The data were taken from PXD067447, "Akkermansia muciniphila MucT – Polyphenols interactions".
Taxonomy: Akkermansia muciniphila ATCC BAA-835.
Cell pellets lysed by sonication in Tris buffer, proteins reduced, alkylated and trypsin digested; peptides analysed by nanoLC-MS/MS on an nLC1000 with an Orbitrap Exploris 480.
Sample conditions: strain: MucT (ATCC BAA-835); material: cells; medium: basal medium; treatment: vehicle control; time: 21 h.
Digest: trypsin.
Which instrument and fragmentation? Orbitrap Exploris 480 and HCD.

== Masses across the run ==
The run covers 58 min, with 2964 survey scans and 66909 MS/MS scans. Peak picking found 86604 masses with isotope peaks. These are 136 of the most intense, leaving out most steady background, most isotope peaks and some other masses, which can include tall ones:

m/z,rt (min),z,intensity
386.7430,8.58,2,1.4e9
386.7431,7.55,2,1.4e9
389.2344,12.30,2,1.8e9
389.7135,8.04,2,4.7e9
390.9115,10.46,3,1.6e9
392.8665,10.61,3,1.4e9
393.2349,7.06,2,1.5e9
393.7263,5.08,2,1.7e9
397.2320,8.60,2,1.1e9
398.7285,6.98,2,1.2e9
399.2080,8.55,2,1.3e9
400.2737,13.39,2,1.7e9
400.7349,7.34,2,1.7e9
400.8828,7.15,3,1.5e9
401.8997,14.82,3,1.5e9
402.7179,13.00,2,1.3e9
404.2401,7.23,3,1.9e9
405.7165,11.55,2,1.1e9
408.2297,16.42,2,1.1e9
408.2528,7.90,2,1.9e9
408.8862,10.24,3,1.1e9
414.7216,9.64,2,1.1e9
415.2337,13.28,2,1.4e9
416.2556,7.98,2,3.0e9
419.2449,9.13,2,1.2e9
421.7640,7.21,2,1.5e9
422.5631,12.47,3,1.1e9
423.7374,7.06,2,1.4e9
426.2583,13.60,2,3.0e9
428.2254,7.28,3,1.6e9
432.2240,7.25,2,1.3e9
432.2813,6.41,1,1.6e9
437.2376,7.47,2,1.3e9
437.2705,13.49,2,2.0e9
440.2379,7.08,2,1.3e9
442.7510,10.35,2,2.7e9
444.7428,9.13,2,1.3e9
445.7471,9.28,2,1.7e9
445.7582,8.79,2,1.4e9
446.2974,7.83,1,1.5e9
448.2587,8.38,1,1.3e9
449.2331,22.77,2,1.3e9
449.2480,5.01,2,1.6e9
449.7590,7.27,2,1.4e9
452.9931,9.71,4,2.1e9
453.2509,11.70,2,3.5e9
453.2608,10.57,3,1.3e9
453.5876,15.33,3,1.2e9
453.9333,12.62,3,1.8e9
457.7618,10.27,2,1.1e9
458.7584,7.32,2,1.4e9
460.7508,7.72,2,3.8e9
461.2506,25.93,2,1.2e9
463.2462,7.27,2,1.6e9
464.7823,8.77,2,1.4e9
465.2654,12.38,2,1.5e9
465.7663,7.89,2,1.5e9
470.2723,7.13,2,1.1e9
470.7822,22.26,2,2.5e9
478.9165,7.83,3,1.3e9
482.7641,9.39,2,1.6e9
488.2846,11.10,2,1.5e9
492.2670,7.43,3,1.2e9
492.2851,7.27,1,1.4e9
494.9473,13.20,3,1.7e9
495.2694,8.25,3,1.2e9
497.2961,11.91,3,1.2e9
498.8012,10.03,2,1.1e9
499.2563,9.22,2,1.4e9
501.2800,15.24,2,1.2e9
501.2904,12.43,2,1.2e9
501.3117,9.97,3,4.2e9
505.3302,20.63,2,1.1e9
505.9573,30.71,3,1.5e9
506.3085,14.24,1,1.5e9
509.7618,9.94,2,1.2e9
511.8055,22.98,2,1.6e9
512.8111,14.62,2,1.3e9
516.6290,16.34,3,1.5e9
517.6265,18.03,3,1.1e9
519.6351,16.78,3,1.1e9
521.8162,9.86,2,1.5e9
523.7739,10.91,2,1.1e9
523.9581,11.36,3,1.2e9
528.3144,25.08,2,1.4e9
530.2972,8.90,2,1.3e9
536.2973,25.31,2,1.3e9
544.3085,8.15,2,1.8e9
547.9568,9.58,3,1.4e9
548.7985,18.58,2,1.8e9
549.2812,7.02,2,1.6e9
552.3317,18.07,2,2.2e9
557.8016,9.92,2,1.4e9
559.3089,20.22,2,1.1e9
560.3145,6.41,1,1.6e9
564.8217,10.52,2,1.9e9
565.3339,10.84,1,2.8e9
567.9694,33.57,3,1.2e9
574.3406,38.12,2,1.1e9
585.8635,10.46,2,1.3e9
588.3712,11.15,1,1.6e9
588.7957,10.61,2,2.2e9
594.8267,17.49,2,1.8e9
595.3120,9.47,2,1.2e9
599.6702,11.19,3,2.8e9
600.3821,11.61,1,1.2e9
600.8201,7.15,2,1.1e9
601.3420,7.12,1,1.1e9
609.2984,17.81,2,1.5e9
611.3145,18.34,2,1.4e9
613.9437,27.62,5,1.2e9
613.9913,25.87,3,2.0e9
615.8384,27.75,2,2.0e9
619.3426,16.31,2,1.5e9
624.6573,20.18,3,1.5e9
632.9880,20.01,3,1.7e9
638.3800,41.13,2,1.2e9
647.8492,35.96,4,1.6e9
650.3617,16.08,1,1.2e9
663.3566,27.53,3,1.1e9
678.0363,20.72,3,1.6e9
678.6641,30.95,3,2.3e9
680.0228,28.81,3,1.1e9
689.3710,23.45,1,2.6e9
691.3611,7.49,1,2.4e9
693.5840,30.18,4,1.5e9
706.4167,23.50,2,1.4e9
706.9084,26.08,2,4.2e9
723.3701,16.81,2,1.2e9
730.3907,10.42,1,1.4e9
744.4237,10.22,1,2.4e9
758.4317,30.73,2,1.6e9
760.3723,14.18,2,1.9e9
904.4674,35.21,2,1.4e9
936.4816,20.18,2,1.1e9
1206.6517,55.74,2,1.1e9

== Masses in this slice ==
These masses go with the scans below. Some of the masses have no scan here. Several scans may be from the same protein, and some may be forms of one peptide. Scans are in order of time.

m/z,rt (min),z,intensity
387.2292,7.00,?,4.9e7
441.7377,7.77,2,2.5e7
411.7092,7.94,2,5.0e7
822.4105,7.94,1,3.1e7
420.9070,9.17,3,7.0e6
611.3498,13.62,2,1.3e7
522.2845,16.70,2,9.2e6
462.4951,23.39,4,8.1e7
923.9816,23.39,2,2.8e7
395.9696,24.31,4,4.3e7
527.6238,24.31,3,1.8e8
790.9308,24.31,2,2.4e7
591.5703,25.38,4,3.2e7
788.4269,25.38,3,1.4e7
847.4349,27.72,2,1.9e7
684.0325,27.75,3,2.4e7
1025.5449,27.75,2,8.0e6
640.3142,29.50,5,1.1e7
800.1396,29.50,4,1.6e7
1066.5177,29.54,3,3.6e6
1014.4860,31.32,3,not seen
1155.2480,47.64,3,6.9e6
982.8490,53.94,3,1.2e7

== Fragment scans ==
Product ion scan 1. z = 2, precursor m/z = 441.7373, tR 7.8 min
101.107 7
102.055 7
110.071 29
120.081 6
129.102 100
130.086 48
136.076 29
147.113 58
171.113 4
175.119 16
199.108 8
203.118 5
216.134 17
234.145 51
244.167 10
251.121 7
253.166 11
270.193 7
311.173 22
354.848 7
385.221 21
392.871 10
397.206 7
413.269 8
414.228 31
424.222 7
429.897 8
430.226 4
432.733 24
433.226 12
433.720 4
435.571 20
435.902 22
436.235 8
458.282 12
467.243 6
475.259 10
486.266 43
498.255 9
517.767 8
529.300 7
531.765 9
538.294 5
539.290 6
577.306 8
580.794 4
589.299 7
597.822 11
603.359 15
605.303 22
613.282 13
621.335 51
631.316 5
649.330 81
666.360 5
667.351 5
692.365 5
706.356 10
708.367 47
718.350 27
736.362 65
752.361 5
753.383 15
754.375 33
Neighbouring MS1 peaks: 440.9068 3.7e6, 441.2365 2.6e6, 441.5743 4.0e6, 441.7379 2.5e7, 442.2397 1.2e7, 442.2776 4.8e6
Leading candidate: LRDTYSK [0.99]
Source protein: Uncharacterized protein (Amuc_0326, B2UMW0)
Peak labels: 101.107 is imm(K), 129.102 is y1-H2O, 130.086 is y1-NH3, 136.076 is imm(Y), 147.113 is y1, 216.134 is y2-H2O, 234.145 is y2, 253.166 is b2-NH3, 270.193 is b2, 385.221 is b3, 397.206 is y3, 432.733 is parent-H2O 2+, 433.226 is parent-NH3 2+, 486.266 is b4, 498.255 is y4, 613.282 is y5, 621.335 is a5, 631.316 is b5-H2O, 649.330 is b5, 708.367 is a6, 718.350 is b6-H2O, 736.362 is b6, 752.361 is y6-NH3

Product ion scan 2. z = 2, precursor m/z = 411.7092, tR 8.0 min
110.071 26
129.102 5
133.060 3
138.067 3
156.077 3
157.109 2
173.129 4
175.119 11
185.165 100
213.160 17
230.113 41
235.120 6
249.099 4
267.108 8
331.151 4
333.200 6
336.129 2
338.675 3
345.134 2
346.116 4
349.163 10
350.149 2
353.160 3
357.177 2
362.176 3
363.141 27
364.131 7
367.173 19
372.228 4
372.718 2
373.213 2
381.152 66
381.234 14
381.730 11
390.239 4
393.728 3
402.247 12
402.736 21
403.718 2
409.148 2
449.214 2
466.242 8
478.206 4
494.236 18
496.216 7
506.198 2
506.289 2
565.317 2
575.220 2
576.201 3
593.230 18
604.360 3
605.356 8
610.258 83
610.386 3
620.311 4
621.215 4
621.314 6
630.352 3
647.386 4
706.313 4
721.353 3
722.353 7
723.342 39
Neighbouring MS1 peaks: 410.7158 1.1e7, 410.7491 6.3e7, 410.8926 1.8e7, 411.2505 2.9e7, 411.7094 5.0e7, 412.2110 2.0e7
Leading candidate: VINEHPN [0.99]
Source protein: Uncharacterized protein (Amuc_0326, B2UMW0)
Peak labels: 110.071 is imm(H), 133.060 is y1, 185.165 is a2, 213.160 is b2, 230.113 is y2, 235.120 is int HP, 249.099 is int EH-H2O, 267.108 is int EH, 349.163 is y3-H2O, 350.149 is y3-NH3, 357.177 is int INE, 362.176 is y6 2+, 363.141 is int NEH-H2O, 367.173 is y3, 381.152 is int NEH, 478.206 is y4-H2O, 494.236 is int INEH, 496.216 is y4, 593.230 is y5-NH3, 610.258 is y5, 706.313 is y6-NH3, 723.342 is y6

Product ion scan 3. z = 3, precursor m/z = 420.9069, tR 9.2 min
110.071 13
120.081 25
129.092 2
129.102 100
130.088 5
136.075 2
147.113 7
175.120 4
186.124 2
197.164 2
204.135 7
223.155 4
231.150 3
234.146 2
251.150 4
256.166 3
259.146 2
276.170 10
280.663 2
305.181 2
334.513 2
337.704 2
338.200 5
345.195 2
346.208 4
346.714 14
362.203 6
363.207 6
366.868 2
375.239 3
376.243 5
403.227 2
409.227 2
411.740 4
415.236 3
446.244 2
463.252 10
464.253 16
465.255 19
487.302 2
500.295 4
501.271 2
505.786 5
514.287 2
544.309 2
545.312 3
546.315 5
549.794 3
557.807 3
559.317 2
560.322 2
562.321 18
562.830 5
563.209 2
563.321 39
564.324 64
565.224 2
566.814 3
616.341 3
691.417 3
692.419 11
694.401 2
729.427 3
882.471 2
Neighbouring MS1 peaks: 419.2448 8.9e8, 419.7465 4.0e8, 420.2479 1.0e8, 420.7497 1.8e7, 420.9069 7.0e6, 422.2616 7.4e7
Leading candidate: HLKLRDTYSK [0.90]
Source protein: Uncharacterized protein (Amuc_0326, B2UMW0)
Peak labels: 110.071 is imm(H), 129.102 is y1-H2O, 130.088 is y1-NH3, 136.075 is imm(Y), 147.113 is y1, 223.155 is a2, 234.146 is y2, 251.150 is b2, 415.236 is parent-NH3 3+, 505.786 is y8 2+, 514.287 is b8 2+, 557.807 is b9 2+, 562.321 is y9 2+, 882.471 is y7

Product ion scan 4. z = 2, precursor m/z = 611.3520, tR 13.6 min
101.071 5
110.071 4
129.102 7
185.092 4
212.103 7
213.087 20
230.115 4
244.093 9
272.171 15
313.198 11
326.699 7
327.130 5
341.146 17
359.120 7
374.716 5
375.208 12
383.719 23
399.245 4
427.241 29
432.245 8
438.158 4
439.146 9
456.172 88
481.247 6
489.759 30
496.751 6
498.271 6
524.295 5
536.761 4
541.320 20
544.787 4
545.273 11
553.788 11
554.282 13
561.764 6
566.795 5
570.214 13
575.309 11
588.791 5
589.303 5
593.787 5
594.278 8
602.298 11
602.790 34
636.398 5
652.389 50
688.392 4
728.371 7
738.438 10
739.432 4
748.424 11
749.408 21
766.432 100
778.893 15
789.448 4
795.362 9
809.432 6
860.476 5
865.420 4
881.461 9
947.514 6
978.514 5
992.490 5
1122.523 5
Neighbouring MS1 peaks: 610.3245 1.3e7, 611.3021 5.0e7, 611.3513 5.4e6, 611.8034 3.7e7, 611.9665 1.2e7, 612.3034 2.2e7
Leading candidate: KIGTTYSAKPR [0.60]
Source protein: Uncharacterized protein (Amuc_0326, B2UMW0), if the peptide is right
Peak labels: 272.171 is y2, 524.295 is b10 2+

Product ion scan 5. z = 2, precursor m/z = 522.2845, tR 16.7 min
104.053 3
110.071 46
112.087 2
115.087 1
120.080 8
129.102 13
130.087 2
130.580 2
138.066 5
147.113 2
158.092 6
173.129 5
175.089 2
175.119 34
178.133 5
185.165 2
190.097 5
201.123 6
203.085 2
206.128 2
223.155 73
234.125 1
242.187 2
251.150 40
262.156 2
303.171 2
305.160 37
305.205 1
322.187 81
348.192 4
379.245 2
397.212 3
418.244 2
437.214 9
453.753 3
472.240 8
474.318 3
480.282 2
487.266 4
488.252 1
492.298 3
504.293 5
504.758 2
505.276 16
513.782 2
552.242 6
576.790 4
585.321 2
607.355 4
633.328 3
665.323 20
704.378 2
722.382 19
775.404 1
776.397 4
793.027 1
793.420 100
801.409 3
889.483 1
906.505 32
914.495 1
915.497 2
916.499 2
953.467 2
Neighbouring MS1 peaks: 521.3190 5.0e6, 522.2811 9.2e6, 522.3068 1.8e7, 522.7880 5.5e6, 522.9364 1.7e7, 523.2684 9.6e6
Leading candidate: HIKLDDFR [0.99]
Source protein: Uncharacterized protein (Amuc_0326, B2UMW0)
Peak labels: 110.071 is imm(H), 112.087 is imm(R-NH3), 120.080 is imm(F), 158.092 is y1-NH3, 175.119 is y1, 223.155 is a2, 242.187 is int IK, 251.150 is b2, 305.160 is y2-NH3, 322.187 is y2, 379.245 is b3, 397.212 is y6 2+, 437.214 is y3, 453.753 is y7 2+, 472.240 is int KLDD, 474.318 is b4-H2O, 552.242 is y4, 607.355 is b5, 665.323 is y5, 704.378 is b6-H2O, 722.382 is b6, 775.404 is y6-H2O, 776.397 is y6-NH3, 793.420 is y6, 889.483 is y7-NH3, 906.505 is y7

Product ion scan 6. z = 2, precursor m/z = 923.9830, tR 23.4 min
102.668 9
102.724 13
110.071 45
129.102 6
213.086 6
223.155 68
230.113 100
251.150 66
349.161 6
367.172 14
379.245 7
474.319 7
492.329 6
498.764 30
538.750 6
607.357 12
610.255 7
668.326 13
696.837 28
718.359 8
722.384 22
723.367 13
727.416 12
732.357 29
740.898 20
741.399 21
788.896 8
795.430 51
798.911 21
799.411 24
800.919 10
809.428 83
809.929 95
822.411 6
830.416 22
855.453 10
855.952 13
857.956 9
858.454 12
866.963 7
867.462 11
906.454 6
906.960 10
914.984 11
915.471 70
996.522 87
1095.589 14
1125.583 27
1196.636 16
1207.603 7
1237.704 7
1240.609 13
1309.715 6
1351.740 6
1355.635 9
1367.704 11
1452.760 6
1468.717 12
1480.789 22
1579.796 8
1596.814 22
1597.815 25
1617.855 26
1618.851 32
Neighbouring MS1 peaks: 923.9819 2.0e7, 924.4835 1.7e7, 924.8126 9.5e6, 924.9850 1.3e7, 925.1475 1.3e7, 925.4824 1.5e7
Compared with scan 5, this peptide measures about 803.40 Da heavier. Shared peaks include that scan's b2, b3, b5 and b6. Shifted by that mass: scan 5's y2 to 1125.583 (y9 here), y3 to 1240.609 (y10 here), y4 to 1355.635 (y11 here), y5 to 1468.717 (y12 here), y6 to 1596.814 (y13 here).
Leading candidate: HIKLDDFRVINEHPN [0.99]
Source protein: Uncharacterized protein (Amuc_0326, B2UMW0)
Peak labels: 110.071 is imm(H), 213.086 is y2-NH3, 223.155 is a2, 230.113 is y2, 251.150 is b2, 349.161 is y3-H2O, 367.172 is y3, 379.245 is b3, 474.319 is b4-H2O, 492.329 is b4, 607.357 is b5, 610.255 is y5, 722.384 is b6, 740.898 is b12 2+, 741.399 is b12 2+ iso1, 798.911 is y13 2+, 799.411 is y13 2+ iso1, 800.919 is b13-NH3 2+, 809.428 is b13 2+, 809.929 is b13 2+ iso1, 822.411 is y7, 855.453 is y14 2+, 855.952 is y14 2+ iso1, 857.956 is b14 2+, 858.454 is b14 2+ iso1, 914.984 is parent-H2O 2+, 915.471 is parent-NH3 2+, 1125.583 is y9, 1237.704 is b10, 1240.609 is y10, 1351.740 is b11, 1355.635 is y11, 1468.717 is y12, 1480.789 is b12, 1579.796 is y13-NH3, 1596.814 is y13, 1597.815 is y13 iso1, 1617.855 is b13, 1618.851 is b13 iso1
Probable second peptide in the scan: MNLHSHSISSLQGALTVPGDKSISHR (3+, m/z 924.81): 727.416 is y6, 996.522 is y9, 1095.589 is y10, 1196.636 is y11, 1309.715 is y12

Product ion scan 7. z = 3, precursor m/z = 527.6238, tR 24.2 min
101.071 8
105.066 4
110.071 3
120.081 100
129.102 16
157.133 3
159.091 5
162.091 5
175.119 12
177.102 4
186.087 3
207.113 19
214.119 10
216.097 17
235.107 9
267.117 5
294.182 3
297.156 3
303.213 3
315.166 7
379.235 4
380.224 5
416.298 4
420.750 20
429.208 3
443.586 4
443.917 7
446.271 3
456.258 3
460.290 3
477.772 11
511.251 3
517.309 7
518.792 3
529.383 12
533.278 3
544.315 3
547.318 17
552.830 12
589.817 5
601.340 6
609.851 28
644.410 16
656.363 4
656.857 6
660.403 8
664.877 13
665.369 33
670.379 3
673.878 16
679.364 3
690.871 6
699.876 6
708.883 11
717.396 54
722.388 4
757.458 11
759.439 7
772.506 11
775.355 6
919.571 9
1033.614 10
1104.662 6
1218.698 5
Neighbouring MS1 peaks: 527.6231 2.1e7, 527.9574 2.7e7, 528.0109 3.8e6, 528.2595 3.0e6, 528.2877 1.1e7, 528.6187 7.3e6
Leading candidate: FSQNANFKDLLKR [0.99]
Source protein: Uncharacterized protein (Amuc_0326, B2UMW0)
Peak labels: 101.071 is imm(Q), 120.081 is imm(F), 175.119 is y1, 186.087 is int NA, 207.113 is a2, 216.097 is int SQ, 235.107 is b2, 303.213 is y2, 416.298 is y3, 460.290 is y7 2+, 517.309 is y8 2+, 529.383 is y4, 544.315 is y9-NH3 2+, 552.830 is y9 2+, 601.340 is y10-NH3 2+, 609.851 is y10 2+, 644.410 is y5, 664.877 is y11-H2O 2+, 665.369 is y11-NH3 2+, 673.878 is y11 2+, 708.883 is y12-NH3 2+, 717.396 is y12 2+, 772.506 is y6, 919.571 is y7, 1033.614 is y8, 1104.662 is y9, 1218.698 is y10

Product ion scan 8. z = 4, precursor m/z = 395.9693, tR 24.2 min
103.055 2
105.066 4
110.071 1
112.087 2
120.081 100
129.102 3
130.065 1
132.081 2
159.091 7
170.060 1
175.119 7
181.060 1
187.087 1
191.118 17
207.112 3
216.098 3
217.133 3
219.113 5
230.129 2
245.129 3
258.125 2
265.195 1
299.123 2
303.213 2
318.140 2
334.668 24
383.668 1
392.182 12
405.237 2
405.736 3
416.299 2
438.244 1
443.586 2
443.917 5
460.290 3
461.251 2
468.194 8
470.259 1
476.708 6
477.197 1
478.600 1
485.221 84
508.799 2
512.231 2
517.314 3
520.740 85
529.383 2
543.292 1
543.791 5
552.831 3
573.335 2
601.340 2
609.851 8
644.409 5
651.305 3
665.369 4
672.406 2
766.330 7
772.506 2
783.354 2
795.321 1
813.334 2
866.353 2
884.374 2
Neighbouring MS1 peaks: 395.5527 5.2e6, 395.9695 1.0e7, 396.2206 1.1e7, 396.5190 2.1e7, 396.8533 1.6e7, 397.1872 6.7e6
Same neutral mass as scan 7, in a different charge state and at about the same time. Shared peaks include that scan's y3, y4, y5, y6, y7 2+, y8 2+, y9 2+ and y10 2+.
Leading candidate: FSQNANFKDLLKR [0.99]
Source protein: Uncharacterized protein (Amuc_0326, B2UMW0)
Peak labels: 112.087 is imm(R-NH3), 120.081 is imm(F), 175.119 is y1, 207.112 is a2, 265.195 is y4 2+, 303.213 is y2, 416.299 is y3, 460.290 is y7 2+, 461.251 is int ANFK, 478.600 is y12 3+, 508.799 is y8-NH3 2+, 517.314 is y8 2+, 529.383 is y4, 552.831 is y9 2+, 601.340 is y10-NH3 2+, 609.851 is y10 2+, 644.409 is y5, 665.369 is y11-NH3 2+, 772.506 is y6

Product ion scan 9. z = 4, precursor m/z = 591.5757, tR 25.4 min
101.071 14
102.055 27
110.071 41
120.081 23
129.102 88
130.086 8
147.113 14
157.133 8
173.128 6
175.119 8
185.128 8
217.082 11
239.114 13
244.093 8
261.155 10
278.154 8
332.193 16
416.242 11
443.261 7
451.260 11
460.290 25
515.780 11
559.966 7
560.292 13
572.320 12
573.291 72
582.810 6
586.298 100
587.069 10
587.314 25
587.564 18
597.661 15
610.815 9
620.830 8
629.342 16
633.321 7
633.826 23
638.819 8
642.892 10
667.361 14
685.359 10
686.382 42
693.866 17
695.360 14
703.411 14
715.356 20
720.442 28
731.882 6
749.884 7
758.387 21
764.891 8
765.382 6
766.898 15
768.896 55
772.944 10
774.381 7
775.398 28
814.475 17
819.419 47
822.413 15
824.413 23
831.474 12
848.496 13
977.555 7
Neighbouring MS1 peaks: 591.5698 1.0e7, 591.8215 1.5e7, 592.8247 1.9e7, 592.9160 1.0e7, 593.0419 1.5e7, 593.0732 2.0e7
Leading candidate: SLRTDLKSELNEEQFIKANK [0.90]
Source protein: Uncharacterized protein (Amuc_0326, B2UMW0)
Peak labels: 101.071 is imm(Q), 102.055 is imm(E), 120.081 is imm(F), 129.102 is y1-H2O, 130.086 is y1-NH3, 147.113 is y1, 173.128 is a2, 217.082 is int TD, 244.093 is int NE, 261.155 is y2, 332.193 is y3, 416.242 is y7-NH3 2+, 443.261 is y4-NH3, 451.260 is b8 2+, 460.290 is y4, 515.780 is b9 2+, 559.966 is y14 3+, 572.320 is b10 2+, 573.291 is b5, 587.069 is parent-H2O 4+, 587.314 is parent-NH3 4+, 587.564 is parent-NH3 4+ iso1, 597.661 is y15 3+, 610.815 is y10 2+, 620.830 is b11-NH3 2+, 629.342 is b11 2+, 667.361 is y11 2+, 685.359 is b12-NH3 2+, 686.382 is b6, 693.866 is b12 2+, 703.411 is y6-NH3, 720.442 is y6, 731.882 is y12 2+, 758.387 is b13 2+, 775.398 is y13 2+, 814.475 is b7, 822.413 is b14 2+, 831.474 is y7-NH3, 848.496 is y7, 977.555 is y8

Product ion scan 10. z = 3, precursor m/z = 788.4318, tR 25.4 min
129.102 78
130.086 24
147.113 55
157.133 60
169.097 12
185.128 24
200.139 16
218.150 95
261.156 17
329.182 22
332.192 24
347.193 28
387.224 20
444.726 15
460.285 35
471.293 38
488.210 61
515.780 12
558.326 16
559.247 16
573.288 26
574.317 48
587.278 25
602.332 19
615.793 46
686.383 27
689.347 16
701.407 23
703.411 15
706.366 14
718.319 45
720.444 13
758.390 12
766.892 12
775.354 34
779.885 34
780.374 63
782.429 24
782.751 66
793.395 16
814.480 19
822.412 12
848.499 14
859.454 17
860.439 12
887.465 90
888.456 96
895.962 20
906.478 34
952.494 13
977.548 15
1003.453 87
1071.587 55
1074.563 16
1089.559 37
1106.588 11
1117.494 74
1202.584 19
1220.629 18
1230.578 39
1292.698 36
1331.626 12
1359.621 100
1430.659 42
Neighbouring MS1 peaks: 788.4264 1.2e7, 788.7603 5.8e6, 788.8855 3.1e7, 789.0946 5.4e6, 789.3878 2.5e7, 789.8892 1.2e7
The same neutral mass as scan 9, in a different charge state and at about the same time. The peaks in common include scan 9's b14 2+, y1, y2, y3, y4, y6, y7 and y8.
Leading candidate: SLRTDLKSELNEEQFIKANK [0.90]
Source protein: Uncharacterized protein (Amuc_0326, B2UMW0)
Peak labels: 129.102 is y1-H2O, 130.086 is y1-NH3, 147.113 is y1, 261.156 is y2, 332.192 is y3, 460.285 is y4, 515.780 is b9 2+, 686.383 is b6, 703.411 is y6-NH3, 720.444 is y6, 758.390 is b13 2+, 766.892 is y13-NH3 2+, 782.429 is parent-H2O 3+, 782.751 is parent-NH3 3+, 814.480 is b7, 822.412 is b14 2+, 848.499 is y7, 887.465 is y15-NH3 2+, 895.962 is b15 2+, 952.494 is b16 2+, 977.548 is y8, 1089.559 is y9-NH3, 1106.588 is y9, 1220.629 is y10
Probable second peptide in the scan: RDTDVMGLDNLEAK (2+, m/z 788.88): 218.150 is y2, 347.193 is y3, 488.210 is b4, 574.317 is y5, 587.278 is b5, 689.347 is y6, 718.319 is b6, 859.454 is y8, 1003.453 is b9, 1117.494 is b10, 1230.578 is b11, 1359.621 is b12, 1430.659 is b13

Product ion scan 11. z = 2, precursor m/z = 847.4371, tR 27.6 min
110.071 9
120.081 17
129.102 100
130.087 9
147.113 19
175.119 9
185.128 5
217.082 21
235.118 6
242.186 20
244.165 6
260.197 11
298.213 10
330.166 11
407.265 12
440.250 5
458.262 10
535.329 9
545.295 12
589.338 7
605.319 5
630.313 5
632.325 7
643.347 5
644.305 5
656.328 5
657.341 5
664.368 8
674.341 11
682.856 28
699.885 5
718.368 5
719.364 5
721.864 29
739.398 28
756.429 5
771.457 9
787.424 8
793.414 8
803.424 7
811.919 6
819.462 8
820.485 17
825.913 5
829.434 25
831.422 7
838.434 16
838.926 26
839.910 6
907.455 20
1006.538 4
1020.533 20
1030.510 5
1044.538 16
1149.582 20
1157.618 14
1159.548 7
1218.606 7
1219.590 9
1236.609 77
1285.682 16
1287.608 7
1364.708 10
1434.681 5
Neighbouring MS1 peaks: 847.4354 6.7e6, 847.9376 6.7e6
Leading candidate: TDLKSELNEEQFIK [0.99]
Source protein: Uncharacterized protein (Amuc_0326, B2UMW0)
Peak labels: 120.081 is imm(F), 129.102 is y1-H2O, 130.087 is y1-NH3, 147.113 is y1, 217.082 is b2, 242.186 is y2-H2O, 260.197 is y2, 330.166 is b3, 407.265 is y3, 440.250 is b4-H2O, 458.262 is b4, 535.329 is y4, 545.295 is b5, 644.305 is b11 2+, 656.328 is b6-H2O, 664.368 is y5, 674.341 is b6, 682.856 is y11 2+, 739.398 is y12 2+, 787.424 is b7, 793.414 is y6, 838.434 is parent-H2O 2+, 838.926 is parent-NH3 2+, 907.455 is y7, 1020.533 is y8, 1030.510 is b9, 1149.582 is y9, 1159.548 is b10, 1218.606 is y10-H2O, 1219.590 is y10-NH3, 1236.609 is y10, 1287.608 is b11, 1364.708 is y11, 1434.681 is b12

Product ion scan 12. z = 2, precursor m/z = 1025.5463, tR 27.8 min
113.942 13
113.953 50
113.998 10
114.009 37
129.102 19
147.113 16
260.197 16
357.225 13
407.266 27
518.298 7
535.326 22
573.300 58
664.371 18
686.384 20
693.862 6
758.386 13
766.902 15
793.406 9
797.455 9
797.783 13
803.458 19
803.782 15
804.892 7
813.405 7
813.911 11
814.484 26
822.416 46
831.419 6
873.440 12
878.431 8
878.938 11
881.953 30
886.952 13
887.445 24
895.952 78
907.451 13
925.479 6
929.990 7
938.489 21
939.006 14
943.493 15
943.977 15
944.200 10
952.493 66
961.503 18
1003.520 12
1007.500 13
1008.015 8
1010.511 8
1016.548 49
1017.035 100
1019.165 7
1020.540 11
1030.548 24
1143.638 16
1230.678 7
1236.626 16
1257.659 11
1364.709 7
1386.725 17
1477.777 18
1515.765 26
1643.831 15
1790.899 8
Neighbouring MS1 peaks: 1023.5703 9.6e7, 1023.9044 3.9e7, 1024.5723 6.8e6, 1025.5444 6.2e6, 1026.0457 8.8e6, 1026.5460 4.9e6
Against scan 10, this peptide measures about 313.20 Da lighter. Shared peaks include that scan's b6, b7, b13 2+, b14 2+, b15 2+, b16 2+ and y1. Moved by the same mass: scan 10's y9 to 793.406 (y6 here), y10 to 907.451 (y7 here).
Leading candidate: SLRTDLKSELNEEQFIK [0.99]
Source protein: Uncharacterized protein (Amuc_0326, B2UMW0)
Peak labels: 129.102 is y1-H2O, 147.113 is y1, 260.197 is y2, 357.225 is b3, 407.266 is y3, 518.298 is y4-NH3, 535.326 is y4, 573.300 is b5, 664.371 is y5, 686.384 is b6, 693.862 is b12 2+, 758.386 is b13 2+, 793.406 is y6, 797.455 is b7-NH3, 813.405 is b14-H2O 2+, 813.911 is b14-NH3 2+, 814.484 is b7, 822.416 is b14 2+, 886.952 is b15-H2O 2+, 887.445 is b15-NH3 2+, 895.952 is b15 2+, 907.451 is y7, 925.479 is y15 2+, 943.493 is b16-H2O 2+, 943.977 is b16-NH3 2+, 952.493 is b16 2+, 1003.520 is y8-NH3, 1016.548 is parent-H2O 2+, 1017.035 is parent-NH3 2+, 1020.540 is y8, 1030.548 is b9, 1143.638 is b10, 1236.626 is y10, 1364.709 is y11, 1386.725 is b12, 1477.777 is y12, 1515.765 is b13, 1643.831 is b14, 1790.899 is b15

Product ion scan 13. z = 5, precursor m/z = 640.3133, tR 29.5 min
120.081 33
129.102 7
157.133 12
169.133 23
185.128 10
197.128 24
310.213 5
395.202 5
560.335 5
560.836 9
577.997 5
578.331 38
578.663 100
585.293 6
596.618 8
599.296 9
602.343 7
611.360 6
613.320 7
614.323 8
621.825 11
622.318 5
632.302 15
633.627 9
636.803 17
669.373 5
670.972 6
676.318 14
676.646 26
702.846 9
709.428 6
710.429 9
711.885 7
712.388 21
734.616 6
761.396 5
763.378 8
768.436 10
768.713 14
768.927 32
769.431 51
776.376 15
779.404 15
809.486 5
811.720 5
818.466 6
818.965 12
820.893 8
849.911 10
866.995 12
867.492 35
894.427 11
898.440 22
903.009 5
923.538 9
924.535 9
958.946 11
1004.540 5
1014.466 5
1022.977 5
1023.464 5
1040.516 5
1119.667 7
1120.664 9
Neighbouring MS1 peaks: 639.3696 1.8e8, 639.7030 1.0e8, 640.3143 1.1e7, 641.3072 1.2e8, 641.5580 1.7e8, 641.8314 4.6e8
Leading candidate: HIVIDSNFNIQEFDNELHKDNNETRR [0.90]
Source protein: Uncharacterized protein (Amuc_0326, B2UMW0)
Peak labels: 120.081 is imm(F), 395.202 is y6 2+, 578.331 is b5, 585.293 is y9 2+, 596.618 is y14 3+, 761.396 is b7-H2O, 763.378 is y12 2+, 779.404 is b7, 820.893 is y13 2+, 894.427 is y14 2+, 958.946 is y15 2+, 1014.466 is y16-NH3 2+, 1022.977 is y16 2+, 1040.516 is b9

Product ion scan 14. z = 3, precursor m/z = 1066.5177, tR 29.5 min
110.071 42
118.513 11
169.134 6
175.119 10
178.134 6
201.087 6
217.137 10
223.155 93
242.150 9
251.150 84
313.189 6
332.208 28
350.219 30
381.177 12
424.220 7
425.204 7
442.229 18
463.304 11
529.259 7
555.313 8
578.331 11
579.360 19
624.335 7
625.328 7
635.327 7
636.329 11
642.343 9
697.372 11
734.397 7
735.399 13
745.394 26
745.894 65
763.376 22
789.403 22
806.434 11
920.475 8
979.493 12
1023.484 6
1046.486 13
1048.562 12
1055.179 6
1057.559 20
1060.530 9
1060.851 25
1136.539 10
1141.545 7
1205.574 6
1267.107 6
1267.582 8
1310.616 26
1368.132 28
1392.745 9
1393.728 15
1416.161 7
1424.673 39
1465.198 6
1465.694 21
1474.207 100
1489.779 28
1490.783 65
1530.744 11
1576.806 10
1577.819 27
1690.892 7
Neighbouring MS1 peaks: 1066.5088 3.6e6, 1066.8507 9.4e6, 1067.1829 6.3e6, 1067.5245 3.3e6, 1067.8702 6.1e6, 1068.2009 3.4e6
Leading candidate: HIVIDSNFNIQEFDNELHKDNNETRR [0.90]
Source protein: Uncharacterized protein (Amuc_0326, B2UMW0)
Peak labels: 110.071 is imm(H), 175.119 is y1, 223.155 is a2, 251.150 is b2, 332.208 is b3-H2O, 350.219 is b3, 463.304 is b4, 578.331 is b5, 763.376 is y12 2+, 789.403 is y6, 1023.484 is b9-NH3, 1060.530 is parent-H2O 3+, 1060.851 is parent-NH3 3+, 1136.539 is y18 2+, 1267.107 is y20 2+, 1310.616 is y21 2+, 1368.132 is y22 2+, 1416.161 is y23-NH3 2+, 1424.673 is y23 2+, 1465.198 is y24-H2O 2+, 1465.694 is y24-NH3 2+, 1474.207 is y24 2+, 1530.744 is y25 2+
Probable second peptide in the scan: QLAEISPPPQEYQAPPLPR (2+, m/z 1066.06): 242.150 is b2, 313.189 is b3, 442.229 is b4, 555.313 is b5, 579.360 is y5, 642.343 is b6, 1489.779 is y13, 1576.806 is y14

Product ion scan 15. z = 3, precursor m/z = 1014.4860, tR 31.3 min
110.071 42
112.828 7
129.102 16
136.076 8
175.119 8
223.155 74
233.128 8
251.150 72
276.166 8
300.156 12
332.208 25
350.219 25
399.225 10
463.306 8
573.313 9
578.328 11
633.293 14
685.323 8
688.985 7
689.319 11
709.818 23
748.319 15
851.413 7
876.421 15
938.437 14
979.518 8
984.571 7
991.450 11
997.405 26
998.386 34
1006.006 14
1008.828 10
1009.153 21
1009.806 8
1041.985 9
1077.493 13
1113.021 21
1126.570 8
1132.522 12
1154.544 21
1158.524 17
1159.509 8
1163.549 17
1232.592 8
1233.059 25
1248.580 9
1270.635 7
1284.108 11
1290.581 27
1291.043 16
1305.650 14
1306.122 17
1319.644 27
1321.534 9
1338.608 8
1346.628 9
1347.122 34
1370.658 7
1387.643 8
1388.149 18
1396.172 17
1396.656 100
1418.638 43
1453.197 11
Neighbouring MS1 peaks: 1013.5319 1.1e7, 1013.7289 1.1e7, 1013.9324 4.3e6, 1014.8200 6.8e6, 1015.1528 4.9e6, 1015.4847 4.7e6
Relative to scan 14, this peptide measures about 156.10 Da lighter. Recurring here: that scan's b2, b3, b4, b5 and y1. Shifted by that mass, divided by the ion's charge: that scan's y6 to 633.293 (y5 here), y12 2+ to 685.323 (y11 2+ here), y23 2+ to 1346.628 (y22 2+ here), y24 2+ to 1396.172 (y23 2+ here).
Leading candidate: HIVIDSNFNIQEFDNELHKDNNETR [0.90]
Source protein: Uncharacterized protein (Amuc_0326, B2UMW0)
Peak labels: 110.071 is imm(H), 175.119 is y1, 223.155 is a2, 251.150 is b2, 276.166 is y2, 332.208 is b3-H2O, 350.219 is b3, 463.306 is b4, 578.328 is b5, 633.293 is y5, 685.323 is y11 2+, 748.319 is y6, 876.421 is y7, 1008.828 is parent-NH3 3+, 1009.153 is parent-NH3 3+ iso1, 1126.570 is y9, 1346.628 is y22 2+, 1387.643 is y23-NH3 2+, 1388.149 is y23-NH3 2+ iso1, 1396.172 is y23 2+

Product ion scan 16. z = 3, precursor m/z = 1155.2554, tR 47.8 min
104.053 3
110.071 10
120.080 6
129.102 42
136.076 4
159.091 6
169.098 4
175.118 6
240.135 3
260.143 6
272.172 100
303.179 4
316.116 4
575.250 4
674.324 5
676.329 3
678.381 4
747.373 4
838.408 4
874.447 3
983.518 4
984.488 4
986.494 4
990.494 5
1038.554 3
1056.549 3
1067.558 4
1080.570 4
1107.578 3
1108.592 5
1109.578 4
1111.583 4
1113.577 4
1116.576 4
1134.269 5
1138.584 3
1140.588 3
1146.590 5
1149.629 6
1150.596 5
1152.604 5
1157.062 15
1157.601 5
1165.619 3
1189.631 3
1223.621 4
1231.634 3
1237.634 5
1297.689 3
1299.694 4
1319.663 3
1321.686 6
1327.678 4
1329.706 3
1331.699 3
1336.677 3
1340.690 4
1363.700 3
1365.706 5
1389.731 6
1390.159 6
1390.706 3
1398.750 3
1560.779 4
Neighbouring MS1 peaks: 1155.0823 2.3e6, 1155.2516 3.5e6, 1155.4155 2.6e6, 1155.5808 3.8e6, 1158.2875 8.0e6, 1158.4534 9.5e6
Leading candidate: none found

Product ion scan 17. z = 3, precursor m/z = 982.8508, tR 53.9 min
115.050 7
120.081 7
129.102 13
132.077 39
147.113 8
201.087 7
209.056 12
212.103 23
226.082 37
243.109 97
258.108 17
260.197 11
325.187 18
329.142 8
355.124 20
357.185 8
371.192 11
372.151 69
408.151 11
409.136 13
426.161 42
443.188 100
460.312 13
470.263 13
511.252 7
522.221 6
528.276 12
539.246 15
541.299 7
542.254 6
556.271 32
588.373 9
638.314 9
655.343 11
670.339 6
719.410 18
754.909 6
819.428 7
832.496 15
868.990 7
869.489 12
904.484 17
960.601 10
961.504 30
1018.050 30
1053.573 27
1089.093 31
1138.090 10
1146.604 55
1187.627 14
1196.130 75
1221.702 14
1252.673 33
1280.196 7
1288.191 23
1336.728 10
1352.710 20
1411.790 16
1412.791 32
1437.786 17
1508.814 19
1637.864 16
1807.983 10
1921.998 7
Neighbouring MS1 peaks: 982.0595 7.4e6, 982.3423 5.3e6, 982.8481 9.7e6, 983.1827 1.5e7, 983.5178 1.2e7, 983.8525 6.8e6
Leading candidate: NQEAIVDAALNGLEATDNFKLMQSLIK [0.99]
Source protein: Uncharacterized protein (Amuc_0326, B2UMW0)
Peak labels: 120.081 is imm(F), 129.102 is y1-H2O, 147.113 is y1, 201.087 is int EA, 226.082 is b2-NH3, 243.109 is b2, 258.108 is int QE, 260.197 is y2, 329.142 is int QEA, 355.124 is b3-NH3, 371.192 is int DAAL, 372.151 is b3, 426.161 is b4-NH3, 443.188 is b4, 460.312 is y4, 528.276 is a5, 539.246 is b5-NH3, 556.271 is b5, 588.373 is y5, 638.314 is b6-NH3, 655.343 is b6, 719.410 is y6, 754.909 is y13 2+, 819.428 is y14 2+, 832.496 is y7, 904.484 is y16 2+, 960.601 is y8, 961.504 is y17 2+, 1018.050 is y18 2+, 1053.573 is y19 2+, 1089.093 is y20 2+, 1138.090 is y21-NH3 2+, 1146.604 is y21 2+, 1187.627 is y22-NH3 2+, 1196.130 is y22 2+, 1221.702 is y10, 1252.673 is y23 2+, 1288.191 is y24 2+, 1336.728 is y11, 1352.710 is y25 2+, 1437.786 is y12, 1508.814 is y13, 1637.864 is y14, 1807.983 is y16, 1921.998 is y17

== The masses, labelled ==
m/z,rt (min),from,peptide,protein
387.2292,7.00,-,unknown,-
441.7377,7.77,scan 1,LRDTYSK,Uncharacterized protein (B2UMW0)
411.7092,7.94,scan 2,VINEHPN,Uncharacterized protein (B2UMW0)
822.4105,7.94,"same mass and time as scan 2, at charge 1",VINEHPN,Uncharacterized protein (B2UMW0)
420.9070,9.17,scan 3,HLKLRDTYSK,Uncharacterized protein (B2UMW0)
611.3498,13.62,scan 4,KIGTTYSAKPR (uncertain),"Uncharacterized protein (B2UMW0), if the peptide is right"
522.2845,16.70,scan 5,HIKLDDFR,Uncharacterized protein (B2UMW0)
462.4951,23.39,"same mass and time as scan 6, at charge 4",HIKLDDFRVINEHPN,Uncharacterized protein (B2UMW0)
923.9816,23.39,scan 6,HIKLDDFRVINEHPN,Uncharacterized protein (B2UMW0)
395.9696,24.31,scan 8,FSQNANFKDLLKR,Uncharacterized protein (B2UMW0)
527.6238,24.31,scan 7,FSQNANFKDLLKR,Uncharacterized protein (B2UMW0)
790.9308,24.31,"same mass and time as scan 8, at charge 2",FSQNANFKDLLKR,Uncharacterized protein (B2UMW0)
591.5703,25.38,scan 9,SLRTDLKSELNEEQFIKANK,Uncharacterized protein (B2UMW0)
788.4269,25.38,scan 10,SLRTDLKSELNEEQFIKANK,Uncharacterized protein (B2UMW0)
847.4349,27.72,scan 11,TDLKSELNEEQFIK,Uncharacterized protein (B2UMW0)
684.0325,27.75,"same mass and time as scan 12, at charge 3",SLRTDLKSELNEEQFIK,Uncharacterized protein (B2UMW0)
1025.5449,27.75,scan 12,SLRTDLKSELNEEQFIK,Uncharacterized protein (B2UMW0)
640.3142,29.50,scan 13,HIVIDSNFNIQEFDNELHKDNNETRR,Uncharacterized protein (B2UMW0)
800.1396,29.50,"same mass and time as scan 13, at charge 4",HIVIDSNFNIQEFDNELHKDNNETRR,Uncharacterized protein (B2UMW0)
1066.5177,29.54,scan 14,HIVIDSNFNIQEFDNELHKDNNETRR,Uncharacterized protein (B2UMW0)
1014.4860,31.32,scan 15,HIVIDSNFNIQEFDNELHKDNNETR,Uncharacterized protein (B2UMW0)
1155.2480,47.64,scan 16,unknown,-
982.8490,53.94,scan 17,NQEAIVDAALNGLEATDNFKLMQSLIK,Uncharacterized protein (B2UMW0)

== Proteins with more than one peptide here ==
- Scans 1, 2, 3, 5, 6, 7, 8, 9, 10, 11, 12, 13, 14, 15 and 17: 12 peptides of Uncharacterized protein (Amuc_0326, B2UMW0). These scans cover residues 5-44, 90-115, 178-187, 197-216 and 357-371 of its 371 residues. Scan 4 may belong here too.